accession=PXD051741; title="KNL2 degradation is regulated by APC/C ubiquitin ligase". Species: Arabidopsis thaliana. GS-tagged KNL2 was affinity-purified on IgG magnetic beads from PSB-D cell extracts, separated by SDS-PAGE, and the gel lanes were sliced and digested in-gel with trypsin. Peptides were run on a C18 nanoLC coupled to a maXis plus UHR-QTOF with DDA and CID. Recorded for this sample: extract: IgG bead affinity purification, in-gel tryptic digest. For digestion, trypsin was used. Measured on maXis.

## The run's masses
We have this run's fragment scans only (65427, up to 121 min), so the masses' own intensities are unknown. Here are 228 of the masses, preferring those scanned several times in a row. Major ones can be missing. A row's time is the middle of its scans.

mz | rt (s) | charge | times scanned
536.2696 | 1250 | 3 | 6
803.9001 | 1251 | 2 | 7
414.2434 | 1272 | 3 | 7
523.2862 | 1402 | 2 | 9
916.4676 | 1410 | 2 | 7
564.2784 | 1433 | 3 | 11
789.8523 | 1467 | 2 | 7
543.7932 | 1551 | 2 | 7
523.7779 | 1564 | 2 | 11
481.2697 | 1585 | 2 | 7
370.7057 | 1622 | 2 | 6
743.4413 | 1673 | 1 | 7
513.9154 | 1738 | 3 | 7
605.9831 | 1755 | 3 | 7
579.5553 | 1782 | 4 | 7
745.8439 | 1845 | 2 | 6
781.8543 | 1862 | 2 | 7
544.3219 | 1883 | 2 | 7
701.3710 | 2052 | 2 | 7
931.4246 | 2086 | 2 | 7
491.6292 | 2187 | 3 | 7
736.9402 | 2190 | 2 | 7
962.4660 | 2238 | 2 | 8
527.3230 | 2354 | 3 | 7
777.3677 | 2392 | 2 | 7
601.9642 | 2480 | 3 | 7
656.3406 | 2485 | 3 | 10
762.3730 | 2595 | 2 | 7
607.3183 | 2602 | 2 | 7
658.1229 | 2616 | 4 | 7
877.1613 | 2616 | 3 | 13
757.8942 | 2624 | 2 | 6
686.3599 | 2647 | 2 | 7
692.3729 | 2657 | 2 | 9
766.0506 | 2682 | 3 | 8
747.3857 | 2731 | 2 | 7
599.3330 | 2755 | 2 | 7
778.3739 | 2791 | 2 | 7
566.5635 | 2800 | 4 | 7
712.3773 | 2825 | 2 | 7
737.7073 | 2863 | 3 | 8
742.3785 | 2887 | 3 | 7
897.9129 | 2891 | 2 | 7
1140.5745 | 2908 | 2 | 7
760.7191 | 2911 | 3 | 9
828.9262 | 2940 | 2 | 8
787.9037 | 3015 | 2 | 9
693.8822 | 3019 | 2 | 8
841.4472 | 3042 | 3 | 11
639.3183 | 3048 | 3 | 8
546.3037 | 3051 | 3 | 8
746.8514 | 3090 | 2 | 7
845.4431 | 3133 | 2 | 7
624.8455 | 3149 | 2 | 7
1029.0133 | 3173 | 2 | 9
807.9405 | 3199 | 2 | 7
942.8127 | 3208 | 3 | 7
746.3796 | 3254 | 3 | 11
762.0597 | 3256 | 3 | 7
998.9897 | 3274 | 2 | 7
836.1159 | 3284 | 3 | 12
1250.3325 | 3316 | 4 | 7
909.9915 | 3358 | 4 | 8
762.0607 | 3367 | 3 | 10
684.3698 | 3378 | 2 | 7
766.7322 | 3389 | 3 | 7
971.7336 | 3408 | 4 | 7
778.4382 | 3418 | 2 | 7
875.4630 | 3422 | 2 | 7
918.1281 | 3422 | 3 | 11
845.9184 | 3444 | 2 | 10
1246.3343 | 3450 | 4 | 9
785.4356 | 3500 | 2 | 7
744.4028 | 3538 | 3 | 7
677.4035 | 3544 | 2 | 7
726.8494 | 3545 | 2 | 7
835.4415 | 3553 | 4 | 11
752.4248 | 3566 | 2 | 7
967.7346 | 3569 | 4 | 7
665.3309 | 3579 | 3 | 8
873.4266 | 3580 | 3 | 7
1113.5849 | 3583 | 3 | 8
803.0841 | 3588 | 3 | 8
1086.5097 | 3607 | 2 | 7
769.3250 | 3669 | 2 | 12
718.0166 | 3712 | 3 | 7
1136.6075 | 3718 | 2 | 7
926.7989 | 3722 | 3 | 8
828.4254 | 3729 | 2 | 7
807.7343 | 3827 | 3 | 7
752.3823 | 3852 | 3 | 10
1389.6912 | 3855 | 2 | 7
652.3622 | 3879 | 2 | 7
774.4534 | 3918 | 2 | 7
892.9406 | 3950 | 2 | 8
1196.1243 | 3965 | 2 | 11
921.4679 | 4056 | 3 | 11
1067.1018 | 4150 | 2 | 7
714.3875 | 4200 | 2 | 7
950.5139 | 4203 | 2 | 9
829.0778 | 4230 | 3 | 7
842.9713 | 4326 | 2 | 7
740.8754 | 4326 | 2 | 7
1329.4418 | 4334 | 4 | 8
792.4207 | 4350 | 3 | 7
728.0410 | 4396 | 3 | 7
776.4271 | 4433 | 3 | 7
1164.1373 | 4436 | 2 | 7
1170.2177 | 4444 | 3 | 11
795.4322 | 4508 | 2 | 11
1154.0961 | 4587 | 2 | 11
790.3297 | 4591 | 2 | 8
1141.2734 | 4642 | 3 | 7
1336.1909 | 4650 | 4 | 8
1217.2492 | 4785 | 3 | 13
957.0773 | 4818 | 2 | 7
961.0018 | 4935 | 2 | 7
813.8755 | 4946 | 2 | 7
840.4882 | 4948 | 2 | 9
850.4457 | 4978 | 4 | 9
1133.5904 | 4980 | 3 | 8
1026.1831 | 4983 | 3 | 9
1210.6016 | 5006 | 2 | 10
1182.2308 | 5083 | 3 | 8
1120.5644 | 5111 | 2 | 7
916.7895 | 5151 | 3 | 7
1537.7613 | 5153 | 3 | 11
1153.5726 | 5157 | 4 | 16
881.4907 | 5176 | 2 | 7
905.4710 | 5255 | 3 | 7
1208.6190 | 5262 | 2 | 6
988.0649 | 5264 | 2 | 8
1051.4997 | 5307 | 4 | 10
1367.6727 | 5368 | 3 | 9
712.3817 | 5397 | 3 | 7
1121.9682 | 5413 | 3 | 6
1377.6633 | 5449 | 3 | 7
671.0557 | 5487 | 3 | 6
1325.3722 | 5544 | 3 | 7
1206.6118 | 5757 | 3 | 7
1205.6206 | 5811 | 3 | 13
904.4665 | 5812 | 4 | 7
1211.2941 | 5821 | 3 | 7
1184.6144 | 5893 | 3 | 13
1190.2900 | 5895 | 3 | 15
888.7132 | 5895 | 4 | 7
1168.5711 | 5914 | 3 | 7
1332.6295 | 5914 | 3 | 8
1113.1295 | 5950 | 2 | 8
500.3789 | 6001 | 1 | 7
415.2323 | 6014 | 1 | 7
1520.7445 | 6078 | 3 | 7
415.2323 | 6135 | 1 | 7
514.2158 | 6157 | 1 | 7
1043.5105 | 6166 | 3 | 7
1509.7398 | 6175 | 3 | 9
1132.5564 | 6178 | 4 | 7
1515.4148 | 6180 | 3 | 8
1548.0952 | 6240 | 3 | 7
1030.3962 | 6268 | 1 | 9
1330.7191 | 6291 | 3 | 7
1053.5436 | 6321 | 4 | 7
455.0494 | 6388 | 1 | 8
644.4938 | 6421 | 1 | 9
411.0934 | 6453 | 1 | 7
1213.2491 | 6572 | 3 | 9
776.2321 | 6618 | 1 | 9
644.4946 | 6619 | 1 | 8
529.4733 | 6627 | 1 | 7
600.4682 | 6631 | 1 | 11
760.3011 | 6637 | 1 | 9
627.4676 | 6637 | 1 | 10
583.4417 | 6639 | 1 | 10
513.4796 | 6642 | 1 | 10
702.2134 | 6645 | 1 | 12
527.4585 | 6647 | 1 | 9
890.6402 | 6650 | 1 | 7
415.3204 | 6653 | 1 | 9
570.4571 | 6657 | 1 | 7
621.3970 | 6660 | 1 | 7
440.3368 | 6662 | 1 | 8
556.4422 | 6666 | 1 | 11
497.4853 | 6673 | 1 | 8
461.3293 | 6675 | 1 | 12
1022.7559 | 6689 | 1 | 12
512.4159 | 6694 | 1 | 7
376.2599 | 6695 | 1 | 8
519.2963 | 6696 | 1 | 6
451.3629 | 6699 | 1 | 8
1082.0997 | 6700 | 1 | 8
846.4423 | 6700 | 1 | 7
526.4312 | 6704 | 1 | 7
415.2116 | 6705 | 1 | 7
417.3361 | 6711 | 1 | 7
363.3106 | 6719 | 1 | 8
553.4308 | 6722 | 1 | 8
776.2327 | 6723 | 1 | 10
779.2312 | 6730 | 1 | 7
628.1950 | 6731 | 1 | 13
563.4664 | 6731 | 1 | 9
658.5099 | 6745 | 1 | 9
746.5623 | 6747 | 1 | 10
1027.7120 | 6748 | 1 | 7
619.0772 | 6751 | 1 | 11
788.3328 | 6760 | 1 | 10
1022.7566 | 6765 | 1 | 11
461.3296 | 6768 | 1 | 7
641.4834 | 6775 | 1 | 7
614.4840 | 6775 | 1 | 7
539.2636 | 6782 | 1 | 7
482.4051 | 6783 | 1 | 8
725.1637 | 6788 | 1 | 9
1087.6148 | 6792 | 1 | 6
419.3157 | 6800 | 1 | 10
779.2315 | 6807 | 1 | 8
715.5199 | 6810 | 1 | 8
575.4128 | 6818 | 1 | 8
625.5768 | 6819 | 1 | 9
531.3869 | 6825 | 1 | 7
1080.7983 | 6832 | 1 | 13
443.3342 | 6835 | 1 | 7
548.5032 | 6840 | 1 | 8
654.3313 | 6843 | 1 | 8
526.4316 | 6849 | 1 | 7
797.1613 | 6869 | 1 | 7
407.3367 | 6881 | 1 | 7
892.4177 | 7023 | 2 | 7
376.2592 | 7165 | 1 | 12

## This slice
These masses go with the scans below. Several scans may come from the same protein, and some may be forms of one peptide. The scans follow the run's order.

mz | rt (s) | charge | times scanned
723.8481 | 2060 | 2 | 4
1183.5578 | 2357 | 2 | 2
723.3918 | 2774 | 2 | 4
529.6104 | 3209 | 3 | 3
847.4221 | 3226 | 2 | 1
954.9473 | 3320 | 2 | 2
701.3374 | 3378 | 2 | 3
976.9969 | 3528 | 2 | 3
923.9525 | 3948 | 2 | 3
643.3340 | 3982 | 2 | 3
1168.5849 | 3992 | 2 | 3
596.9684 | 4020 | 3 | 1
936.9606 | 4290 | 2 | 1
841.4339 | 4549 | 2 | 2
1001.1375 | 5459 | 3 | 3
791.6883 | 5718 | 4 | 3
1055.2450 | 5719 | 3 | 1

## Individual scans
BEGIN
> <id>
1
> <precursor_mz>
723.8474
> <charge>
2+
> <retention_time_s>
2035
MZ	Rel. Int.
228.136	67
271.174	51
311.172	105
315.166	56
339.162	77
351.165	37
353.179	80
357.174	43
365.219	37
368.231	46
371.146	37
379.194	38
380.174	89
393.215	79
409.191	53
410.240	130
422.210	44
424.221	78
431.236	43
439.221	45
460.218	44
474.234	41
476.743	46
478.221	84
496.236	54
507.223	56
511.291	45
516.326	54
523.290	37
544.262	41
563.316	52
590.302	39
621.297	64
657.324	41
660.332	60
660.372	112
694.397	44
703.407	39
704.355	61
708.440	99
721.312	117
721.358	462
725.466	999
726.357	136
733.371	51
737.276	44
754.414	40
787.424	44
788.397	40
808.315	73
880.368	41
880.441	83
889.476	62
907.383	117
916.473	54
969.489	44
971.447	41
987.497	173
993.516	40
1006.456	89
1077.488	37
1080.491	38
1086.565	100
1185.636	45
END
Suggested sequence: QLQAVVADDMDNK
Probability correct: 90%
Fragment ions: 353.18 b3-NH3; 424.22 b4-NH3; 507.22 y4; 523.29 b5-NH3; 737.28 y6; 808.32 y7; 907.38 y8; 1006.46 y9; 1077.49 y10

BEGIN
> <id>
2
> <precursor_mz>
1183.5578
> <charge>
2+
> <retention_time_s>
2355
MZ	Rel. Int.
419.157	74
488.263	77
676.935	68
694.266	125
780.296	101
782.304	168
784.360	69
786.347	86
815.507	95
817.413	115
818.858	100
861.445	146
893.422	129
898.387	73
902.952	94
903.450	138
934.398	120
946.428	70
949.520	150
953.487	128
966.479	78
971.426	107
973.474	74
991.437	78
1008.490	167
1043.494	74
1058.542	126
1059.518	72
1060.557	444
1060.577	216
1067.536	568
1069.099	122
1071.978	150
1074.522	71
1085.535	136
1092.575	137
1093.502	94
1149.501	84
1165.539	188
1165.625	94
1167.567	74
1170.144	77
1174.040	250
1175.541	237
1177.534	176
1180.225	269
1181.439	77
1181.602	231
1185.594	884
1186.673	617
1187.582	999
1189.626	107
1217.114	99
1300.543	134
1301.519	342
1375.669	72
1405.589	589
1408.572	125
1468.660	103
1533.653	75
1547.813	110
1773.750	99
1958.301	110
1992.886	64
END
Suggested sequence: GESYEQSPITGGGSIGEGGINTQK
Probability correct: 60%
Next best: something else (40%)
Fragment ions: 419.16 b4-H2O; 694.27 b6; 903.45 y9; 991.44 b9; 1149.50 b11; 1375.67 y15

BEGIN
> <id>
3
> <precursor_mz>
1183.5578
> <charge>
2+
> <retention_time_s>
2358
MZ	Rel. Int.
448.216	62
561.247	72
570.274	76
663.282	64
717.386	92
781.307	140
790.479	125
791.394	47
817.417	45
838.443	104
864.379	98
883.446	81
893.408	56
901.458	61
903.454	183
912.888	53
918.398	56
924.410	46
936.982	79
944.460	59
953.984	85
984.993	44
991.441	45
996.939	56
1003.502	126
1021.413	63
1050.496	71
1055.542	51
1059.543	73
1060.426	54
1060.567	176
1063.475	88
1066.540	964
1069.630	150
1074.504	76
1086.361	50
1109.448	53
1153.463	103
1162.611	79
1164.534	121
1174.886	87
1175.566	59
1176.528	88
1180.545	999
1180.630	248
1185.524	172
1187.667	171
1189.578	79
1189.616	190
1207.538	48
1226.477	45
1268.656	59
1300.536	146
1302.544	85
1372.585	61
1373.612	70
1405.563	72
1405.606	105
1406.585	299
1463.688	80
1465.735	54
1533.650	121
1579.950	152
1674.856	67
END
Suggested sequence: GESYEQSPITGGGSIGEGGINTQK
Probability correct: 60%
Next best: something else (40%)
Fragment ions: 717.39 y7; 781.31 b7; 903.45 y9; 991.44 b9; 1463.69 b15

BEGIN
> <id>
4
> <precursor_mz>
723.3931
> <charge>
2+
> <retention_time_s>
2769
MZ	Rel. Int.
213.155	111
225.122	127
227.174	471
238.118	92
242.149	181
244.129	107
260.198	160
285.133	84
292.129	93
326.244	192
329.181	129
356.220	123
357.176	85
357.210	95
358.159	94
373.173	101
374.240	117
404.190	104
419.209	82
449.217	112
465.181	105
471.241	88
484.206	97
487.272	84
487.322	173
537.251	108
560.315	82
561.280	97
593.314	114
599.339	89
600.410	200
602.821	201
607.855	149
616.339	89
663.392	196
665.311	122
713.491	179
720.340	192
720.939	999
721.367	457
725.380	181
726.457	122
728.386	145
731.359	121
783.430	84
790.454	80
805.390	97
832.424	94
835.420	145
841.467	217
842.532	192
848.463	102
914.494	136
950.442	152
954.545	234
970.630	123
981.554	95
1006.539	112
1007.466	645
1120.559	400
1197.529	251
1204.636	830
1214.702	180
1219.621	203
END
Suggested sequence: IIVLGN[Deamidated]GLQSDTSK
Probability correct: 99%
Fragment ions: 227.17 b2; 326.24 b3; 329.18 internal-LQS; 537.25 y5; 665.31 y6; 835.42 y8; 950.44 y9; 1007.47 y10; 1120.56 y11; 1219.62 y12

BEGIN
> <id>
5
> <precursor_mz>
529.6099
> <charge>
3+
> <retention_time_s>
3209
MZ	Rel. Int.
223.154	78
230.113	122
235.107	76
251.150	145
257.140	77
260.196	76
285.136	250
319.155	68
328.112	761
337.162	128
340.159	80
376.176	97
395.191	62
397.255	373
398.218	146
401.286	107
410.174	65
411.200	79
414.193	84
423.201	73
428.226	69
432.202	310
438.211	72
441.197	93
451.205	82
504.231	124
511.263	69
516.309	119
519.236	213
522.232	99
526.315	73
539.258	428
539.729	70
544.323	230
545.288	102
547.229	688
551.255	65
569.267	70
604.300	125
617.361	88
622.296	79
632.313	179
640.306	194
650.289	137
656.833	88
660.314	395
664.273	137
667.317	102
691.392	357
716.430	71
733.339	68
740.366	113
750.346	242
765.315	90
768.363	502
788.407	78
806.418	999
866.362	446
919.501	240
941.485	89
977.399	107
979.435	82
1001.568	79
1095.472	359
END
Suggested sequence: LYGDHGLDVTDLIR
Probability correct: 90%
Fragment ions: 401.29 y3; 516.31 y4; 617.36 y5; 716.43 y6; 1001.57 y9

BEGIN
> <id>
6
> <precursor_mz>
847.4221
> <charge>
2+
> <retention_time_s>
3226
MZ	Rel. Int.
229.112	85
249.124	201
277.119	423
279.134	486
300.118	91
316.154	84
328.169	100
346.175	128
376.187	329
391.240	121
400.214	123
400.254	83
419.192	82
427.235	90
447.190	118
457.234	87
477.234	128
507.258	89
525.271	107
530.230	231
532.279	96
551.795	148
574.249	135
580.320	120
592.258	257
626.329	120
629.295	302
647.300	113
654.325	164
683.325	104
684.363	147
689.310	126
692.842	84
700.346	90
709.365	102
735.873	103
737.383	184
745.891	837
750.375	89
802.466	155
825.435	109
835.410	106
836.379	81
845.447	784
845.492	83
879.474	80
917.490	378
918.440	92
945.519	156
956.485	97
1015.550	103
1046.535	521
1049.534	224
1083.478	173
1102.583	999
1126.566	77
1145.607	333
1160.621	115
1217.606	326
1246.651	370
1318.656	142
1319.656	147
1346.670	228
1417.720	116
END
Suggested sequence: FEVTDPASEEVVLMK
Probability correct: 90%
Fragment ions: 249.12 a2; 277.12 b2; 376.19 b3; 391.24 y3; 477.23 b4; 551.80 y10²⁺; 574.25 b5-H2O; 592.26 b5; 689.31 b6; 709.37 y13²⁺; 1102.58 y10; 1217.61 y11; 1318.66 y12; 1319.66 y12 isotope; 1417.72 y13
Probably co-isolated: DSPFTVEDGVTEAVVK, charge 2, m/z 846.92; its peaks: 300.12 b3; 447.19 b4; 647.30 b6; 802.47 y8; 917.49 y9; 1046.54 y10; 1145.61 y11; 1246.65 y12

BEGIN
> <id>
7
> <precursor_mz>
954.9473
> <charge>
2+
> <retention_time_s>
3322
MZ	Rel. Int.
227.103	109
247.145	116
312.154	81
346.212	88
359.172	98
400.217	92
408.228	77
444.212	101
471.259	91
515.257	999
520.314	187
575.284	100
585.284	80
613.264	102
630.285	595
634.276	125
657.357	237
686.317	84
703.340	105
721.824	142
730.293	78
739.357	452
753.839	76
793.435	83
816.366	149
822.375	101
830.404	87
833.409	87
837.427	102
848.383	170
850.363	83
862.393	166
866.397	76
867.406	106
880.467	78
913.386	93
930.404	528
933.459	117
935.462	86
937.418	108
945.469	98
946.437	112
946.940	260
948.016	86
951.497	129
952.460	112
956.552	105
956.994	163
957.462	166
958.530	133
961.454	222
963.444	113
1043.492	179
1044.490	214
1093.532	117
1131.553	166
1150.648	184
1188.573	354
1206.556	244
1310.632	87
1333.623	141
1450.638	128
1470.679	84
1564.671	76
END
Suggested sequence: VFVNDQYLNWDPENR
Probability correct: 99%
Fragment ions: 247.15 b2; 346.21 b3; 515.26 y4; 575.28 b5; 613.26 y5-NH3; 630.29 y5; 686.32 b6-NH3; 703.34 b6; 816.37 y6; 848.38 b7-H2O; 866.40 b7; 913.39 y7-NH3; 930.40 y7; 946.44 parent-NH3²⁺; 1043.49 y8; 1044.49 y8 isotope; 1093.53 b9; 1206.56 y9

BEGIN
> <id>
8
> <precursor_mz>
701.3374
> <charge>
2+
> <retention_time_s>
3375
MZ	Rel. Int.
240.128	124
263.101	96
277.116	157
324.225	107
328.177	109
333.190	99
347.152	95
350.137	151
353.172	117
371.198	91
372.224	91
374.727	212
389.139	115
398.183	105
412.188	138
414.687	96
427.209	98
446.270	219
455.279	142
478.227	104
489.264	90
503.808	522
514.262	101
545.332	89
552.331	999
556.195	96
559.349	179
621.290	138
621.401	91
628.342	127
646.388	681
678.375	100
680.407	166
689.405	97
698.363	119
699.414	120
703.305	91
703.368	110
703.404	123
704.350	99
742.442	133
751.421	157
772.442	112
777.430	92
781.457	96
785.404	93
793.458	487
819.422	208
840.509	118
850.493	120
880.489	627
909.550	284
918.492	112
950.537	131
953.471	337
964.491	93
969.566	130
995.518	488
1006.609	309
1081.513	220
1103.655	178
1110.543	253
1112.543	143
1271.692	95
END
Suggested sequence: GSFDDSFSLASLR
Probability correct: 99%
Fragment ions: 350.14 internal-SFD; 389.14 b4-H2O; 446.27 y4; 559.35 y5; 646.39 y6; 793.46 y7; 880.49 y8; 995.52 y9; 1110.54 y10

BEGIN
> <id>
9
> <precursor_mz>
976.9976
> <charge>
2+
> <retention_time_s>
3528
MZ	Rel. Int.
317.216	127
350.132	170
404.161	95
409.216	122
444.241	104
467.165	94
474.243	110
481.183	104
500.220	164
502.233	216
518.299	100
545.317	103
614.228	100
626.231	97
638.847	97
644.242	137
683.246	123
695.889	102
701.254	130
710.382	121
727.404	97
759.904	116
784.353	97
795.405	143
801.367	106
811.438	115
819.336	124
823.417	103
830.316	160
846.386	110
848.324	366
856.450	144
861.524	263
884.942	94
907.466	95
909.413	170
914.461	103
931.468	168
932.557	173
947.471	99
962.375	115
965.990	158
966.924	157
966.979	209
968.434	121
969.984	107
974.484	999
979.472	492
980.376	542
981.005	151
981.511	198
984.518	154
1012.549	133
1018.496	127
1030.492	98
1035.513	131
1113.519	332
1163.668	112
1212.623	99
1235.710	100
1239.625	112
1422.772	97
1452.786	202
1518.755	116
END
Suggested sequence: ALLNSDLIGFHTFDYAR
Probability correct: 90%
Fragment ions: 710.38 b7-NH3; 727.40 b7; 884.94 y15²⁺; 1113.52 y9

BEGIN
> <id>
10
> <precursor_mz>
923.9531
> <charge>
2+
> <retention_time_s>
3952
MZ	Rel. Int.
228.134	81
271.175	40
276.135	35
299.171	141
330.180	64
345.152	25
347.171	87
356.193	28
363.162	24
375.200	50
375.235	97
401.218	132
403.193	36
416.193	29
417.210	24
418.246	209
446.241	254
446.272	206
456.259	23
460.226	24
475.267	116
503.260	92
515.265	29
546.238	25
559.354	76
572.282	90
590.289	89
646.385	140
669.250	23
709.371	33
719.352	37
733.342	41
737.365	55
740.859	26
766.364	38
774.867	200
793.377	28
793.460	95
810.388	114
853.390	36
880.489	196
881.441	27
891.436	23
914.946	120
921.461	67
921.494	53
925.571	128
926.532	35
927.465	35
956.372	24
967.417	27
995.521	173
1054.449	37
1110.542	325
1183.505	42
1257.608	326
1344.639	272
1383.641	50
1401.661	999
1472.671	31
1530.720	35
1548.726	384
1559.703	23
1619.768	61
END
Compared with scan 8, this peptide measures about 445.23 Da heavier. Shared peaks include that scan's y4, y5, y6, y7, y8, y9 and y10.
Suggested sequence: AGVAFGSFDDSFSLASLR
Probability correct: 99%
Fragment ions: 228.13 b3; 271.18 y2-NH3; 276.14 internal-AFG; 299.17 b4; 375.20 internal-GVAF; 375.24 y3; 418.25 a5; 446.24 b5; 446.27 y4; 475.27 a6; 503.26 b6; 559.35 y5; 572.28 b7-H2O; 590.29 b7; 646.39 y6; 719.35 b8-H2O; 737.37 b8; 766.36 y14-NH3²⁺; 774.87 y14²⁺; 793.46 y7; 810.39 y15²⁺; 880.49 y8; 914.95 parent-H2O²⁺; 967.42 b10; 995.52 y9; 1054.45 b11; 1110.54 y10; 1183.51 b12-H2O; 1257.61 y11; 1344.64 y12; 1401.66 y13; 1472.67 b15; 1530.72 y14-H2O; 1548.73 y14; 1559.70 b16; 1619.77 y15

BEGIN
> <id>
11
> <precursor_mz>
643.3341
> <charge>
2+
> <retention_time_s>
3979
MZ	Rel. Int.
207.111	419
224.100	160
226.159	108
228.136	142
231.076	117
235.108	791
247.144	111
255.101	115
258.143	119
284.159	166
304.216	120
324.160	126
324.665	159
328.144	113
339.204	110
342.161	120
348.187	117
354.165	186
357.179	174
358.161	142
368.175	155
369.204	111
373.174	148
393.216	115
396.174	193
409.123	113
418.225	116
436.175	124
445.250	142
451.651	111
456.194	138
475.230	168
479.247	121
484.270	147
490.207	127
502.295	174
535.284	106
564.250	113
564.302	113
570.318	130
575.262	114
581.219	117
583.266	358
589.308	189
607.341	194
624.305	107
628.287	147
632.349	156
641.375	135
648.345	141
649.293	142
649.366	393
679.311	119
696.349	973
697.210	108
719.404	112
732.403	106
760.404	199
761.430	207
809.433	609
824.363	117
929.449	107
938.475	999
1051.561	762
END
Suggested sequence: SFLEILNMYR
Probability correct: 99%
Fragment ions: 207.11 a2; 235.11 b2; 583.27 y4; 696.35 y5; 809.43 y6; 938.48 y7; 1051.56 y8

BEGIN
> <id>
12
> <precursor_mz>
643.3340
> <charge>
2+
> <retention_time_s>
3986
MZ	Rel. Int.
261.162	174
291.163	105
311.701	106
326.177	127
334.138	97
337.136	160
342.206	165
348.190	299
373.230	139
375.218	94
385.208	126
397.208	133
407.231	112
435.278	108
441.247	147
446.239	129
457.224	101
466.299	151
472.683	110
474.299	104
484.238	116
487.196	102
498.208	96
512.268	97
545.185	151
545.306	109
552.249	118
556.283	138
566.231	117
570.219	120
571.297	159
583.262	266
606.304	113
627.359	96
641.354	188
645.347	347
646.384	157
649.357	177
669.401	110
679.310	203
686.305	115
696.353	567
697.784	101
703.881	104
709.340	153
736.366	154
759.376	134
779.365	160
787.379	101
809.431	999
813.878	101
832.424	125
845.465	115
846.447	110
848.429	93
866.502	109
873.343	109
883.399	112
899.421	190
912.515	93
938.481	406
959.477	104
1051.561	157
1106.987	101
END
Same precursor as scan 11 and at about the same time. Shared peaks include that scan's y4, y5, y6, y7 and y8.
Suggested sequence: SFLEILNMYR
Probability correct: 99%
Fragment ions: 348.19 b3; 566.23 y4-NH3; 583.26 y4; 679.31 y5-NH3; 696.35 y5; 809.43 y6; 938.48 y7; 1051.56 y8

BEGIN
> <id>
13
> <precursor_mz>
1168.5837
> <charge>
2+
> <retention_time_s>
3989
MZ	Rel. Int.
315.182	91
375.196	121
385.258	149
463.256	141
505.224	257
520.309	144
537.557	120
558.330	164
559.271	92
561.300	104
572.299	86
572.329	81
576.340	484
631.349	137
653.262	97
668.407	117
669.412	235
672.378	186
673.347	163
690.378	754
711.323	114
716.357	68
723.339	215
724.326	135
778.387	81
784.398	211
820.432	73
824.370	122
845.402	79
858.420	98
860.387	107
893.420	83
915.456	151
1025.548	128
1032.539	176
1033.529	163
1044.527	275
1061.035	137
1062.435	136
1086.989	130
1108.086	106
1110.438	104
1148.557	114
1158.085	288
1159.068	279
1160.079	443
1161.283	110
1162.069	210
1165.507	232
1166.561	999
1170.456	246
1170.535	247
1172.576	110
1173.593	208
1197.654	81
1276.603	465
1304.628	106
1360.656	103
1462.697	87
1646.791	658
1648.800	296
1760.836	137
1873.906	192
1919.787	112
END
Suggested sequence: FTTLLNPSSVDEPVLAFGDDAK
Probability correct: 90%
Fragment ions: 463.26 b4; 505.22 y5; 558.33 b5-H2O; 576.34 b5; 672.38 b6-H2O; 673.35 b6-NH3; 690.38 b6; 723.34 y7; 1032.54 y10; 1044.53 y20²⁺; 1160.08 parent-NH3²⁺; 1276.60 y12; 1304.63 b12; 1462.70 y14; 1646.79 y16; 1760.84 y17; 1873.91 y18

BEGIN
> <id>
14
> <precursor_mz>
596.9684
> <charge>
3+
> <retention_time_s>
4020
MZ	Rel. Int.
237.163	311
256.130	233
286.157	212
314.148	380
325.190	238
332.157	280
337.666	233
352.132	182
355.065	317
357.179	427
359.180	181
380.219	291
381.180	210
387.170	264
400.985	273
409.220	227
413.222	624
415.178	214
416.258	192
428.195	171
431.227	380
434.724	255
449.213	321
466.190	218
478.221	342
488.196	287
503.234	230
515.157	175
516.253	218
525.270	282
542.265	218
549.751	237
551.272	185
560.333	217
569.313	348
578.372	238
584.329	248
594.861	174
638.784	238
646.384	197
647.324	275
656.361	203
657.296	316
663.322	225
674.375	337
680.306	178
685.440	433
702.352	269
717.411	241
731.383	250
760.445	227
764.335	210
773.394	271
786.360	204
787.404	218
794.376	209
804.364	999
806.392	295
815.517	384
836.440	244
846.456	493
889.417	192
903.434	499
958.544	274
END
Suggested sequence: [Delta:H(2)C(2)]-FGTVLENVVFDEHTR
Probability correct: 90%
Fragment ions: 314.15 b3-H2O; 332.16 b3; 357.18 internal-LEN; 413.22 y3; 431.23 b4; 542.27 y4; 657.30 y5; 786.36 y6-H2O; 787.40 b7; 804.36 y6; 903.43 y7

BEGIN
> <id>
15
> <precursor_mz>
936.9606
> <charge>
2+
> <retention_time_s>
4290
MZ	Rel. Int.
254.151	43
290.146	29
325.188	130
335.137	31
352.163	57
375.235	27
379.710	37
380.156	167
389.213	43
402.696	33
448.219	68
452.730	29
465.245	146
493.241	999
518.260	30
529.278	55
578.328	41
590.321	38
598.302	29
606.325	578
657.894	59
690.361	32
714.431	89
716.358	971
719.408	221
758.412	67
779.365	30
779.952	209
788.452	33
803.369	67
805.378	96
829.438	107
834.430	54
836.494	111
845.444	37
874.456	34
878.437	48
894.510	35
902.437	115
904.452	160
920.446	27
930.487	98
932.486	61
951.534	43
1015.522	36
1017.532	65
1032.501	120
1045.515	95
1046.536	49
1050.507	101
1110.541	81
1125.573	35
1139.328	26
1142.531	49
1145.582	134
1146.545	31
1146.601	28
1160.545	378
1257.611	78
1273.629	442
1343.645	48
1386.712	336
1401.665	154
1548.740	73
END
Suggested sequence: [Delta:H(2)C(2)]-AGVAFGSFDDSFSLASLR
Probability correct: 40%
Next best: something else (60%)
Fragment ions: 254.15 b3; 325.19 b4; 375.24 y3; 529.28 b6; 598.30 b7-H2O; 1110.54 y10; 1257.61 y11; 1401.67 y13; 1548.74 y14

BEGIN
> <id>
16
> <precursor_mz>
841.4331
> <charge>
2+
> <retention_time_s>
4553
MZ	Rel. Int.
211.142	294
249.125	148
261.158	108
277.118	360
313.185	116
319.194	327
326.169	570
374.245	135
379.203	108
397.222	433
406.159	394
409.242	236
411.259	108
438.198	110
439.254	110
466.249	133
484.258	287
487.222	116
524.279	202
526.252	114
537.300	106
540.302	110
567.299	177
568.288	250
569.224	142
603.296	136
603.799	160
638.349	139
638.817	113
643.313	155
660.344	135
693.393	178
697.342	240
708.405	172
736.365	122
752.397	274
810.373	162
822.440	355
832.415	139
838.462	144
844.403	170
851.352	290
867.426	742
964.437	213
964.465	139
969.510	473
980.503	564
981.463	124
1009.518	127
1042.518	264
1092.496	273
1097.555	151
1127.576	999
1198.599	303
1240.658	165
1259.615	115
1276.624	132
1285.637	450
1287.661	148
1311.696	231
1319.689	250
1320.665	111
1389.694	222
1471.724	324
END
Suggested sequence: not identified

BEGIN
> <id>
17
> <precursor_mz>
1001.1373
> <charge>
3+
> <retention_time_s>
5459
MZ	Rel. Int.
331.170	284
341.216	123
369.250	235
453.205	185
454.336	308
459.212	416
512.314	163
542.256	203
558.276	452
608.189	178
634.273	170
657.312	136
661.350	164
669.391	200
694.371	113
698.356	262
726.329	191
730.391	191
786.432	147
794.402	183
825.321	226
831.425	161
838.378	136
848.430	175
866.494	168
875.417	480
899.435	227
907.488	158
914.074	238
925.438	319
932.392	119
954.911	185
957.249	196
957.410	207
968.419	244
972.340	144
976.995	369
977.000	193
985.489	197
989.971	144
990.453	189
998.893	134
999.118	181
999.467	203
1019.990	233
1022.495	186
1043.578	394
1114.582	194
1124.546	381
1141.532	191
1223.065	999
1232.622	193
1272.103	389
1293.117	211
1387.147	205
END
Suggested sequence: DITEVYNEVSTLFEDHSDLLEEFTR
Probability correct: 90%
Fragment ions: 459.21 b4; 558.28 b5; 794.40 y6; 907.49 y7; 990.45 b17²⁺; 1272.10 y21²⁺; 1387.15 y23²⁺

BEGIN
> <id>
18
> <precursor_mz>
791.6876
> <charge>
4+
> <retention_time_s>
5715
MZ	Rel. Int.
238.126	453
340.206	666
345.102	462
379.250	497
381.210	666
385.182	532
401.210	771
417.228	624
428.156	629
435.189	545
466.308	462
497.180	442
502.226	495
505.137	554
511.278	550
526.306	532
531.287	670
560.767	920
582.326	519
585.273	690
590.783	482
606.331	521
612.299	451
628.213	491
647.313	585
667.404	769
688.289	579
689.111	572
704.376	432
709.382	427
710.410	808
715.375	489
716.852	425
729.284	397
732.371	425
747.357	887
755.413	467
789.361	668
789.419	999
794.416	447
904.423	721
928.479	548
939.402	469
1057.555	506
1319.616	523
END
Suggested sequence: GSLGTIAPLAIGLIVGANILAAGPFSGGSMNPAR
Probability correct: 60%
Next best: something else (40%)
Fragment ions: 511.28 b6-H2O; 560.77 y11²⁺; 582.33 b7-H2O; 716.85 y15²⁺; 789.36 y8; 1319.62 y14

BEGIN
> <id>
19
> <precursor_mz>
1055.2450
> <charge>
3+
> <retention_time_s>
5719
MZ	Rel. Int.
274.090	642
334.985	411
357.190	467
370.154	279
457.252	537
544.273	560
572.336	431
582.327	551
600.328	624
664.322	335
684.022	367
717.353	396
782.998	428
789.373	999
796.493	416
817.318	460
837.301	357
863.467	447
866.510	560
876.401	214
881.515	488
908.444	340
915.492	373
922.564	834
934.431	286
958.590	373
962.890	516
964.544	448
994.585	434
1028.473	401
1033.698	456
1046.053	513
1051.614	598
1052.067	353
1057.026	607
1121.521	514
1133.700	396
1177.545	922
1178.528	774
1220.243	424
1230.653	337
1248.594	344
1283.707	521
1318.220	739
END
Suggested sequence: GSLGTIAPLAIGLIVGANILAAGPFSGGSMNPAR
Probability correct: 90%
Fragment ions: 457.25 y4; 582.33 b7-H2O; 600.33 b7; 789.37 y8; 876.40 y9; 881.52 b10; 994.59 b11; 1051.61 b12; 1177.55 y12; 1248.59 y13; 1318.22 y28²⁺

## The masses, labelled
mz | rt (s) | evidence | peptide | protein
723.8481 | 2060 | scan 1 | QLQAVVADDMDNK | SNL2
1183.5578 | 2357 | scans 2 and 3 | GESYEQSPITGGGSIGEGGINTQK (uncertain) | SNL2, if the peptide is right
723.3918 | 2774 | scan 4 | IIVLGN[Deamidated]GLQSDTSK | SNL2
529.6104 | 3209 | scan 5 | LYGDHGLDVTDLIR | SNL2
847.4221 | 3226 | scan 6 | FEVTDPASEEVVLMK | GN (or a close relative)
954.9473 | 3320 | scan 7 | VFVNDQYLNWDPENR | PCK1
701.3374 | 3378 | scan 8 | GSFDDSFSLASLR | TIP2-1
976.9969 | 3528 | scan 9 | ALLNSDLIGFHTFDYAR | TPS7 (or a close relative)
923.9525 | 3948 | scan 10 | AGVAFGSFDDSFSLASLR | TIP2-1
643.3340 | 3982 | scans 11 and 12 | SFLEILNMYR | SNL2 (or a close relative)
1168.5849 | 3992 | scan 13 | FTTLLNPSSVDEPVLAFGDDAK | GN
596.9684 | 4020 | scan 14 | [Delta:H(2)C(2)]-FGTVLENVVFDEHTR | PCK1 (or a close relative)
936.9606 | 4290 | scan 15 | [Delta:H(2)C(2)]-AGVAFGSFDDSFSLASLR (only a guess) | TIP2-1, if the peptide is right
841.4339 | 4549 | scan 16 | unassigned | -
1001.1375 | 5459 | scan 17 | DITEVYNEVSTLFEDHSDLLEEFTR | SNL2
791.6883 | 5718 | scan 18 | GSLGTIAPLAIGLIVGANILAAGPFSGGSMNPAR (uncertain) | TIP2-1, if the peptide is right
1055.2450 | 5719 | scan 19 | GSLGTIAPLAIGLIVGANILAAGPFSGGSMNPAR | TIP2-1

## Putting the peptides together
- Scans 1, 4, 5, 11, 12 and 17: 5 peptides of Paired amphipathic helix protein Sin3-like 2 (SNL2, Q9LFQ3). These scans cover residues 157-166, 171-195, 580-593, 904-917 and 1180-1192 of its 1367 residues. 1 of the peptides could also come from a close relative. Scans 2 and 3 may belong here too.
- Scans 6 and 13: 2 peptides of ARF guanine-nucleotide exchange factor GNOM (GN, Q42510). These scans cover residues 150-164 and 847-868 of its 1451 residues. 1 of the peptides could also come from a close relative.
- Scans 7 and 14: 2 peptides of Phosphoenolpyruvate carboxykinase (ATP) 1 (PCK1, Q9T074). These scans cover residues 239-253 and 427-441 of its 671 residues. 1 of the peptides could also come from a close relative.
- Scans 8, 10 and 19: 3 peptides of Aquaporin TIP2-1 (TIP2-1, Q41951). These scans cover residues 2-19 and 167-200 of its 250 residues. Scans 15 and 18 may belong here too.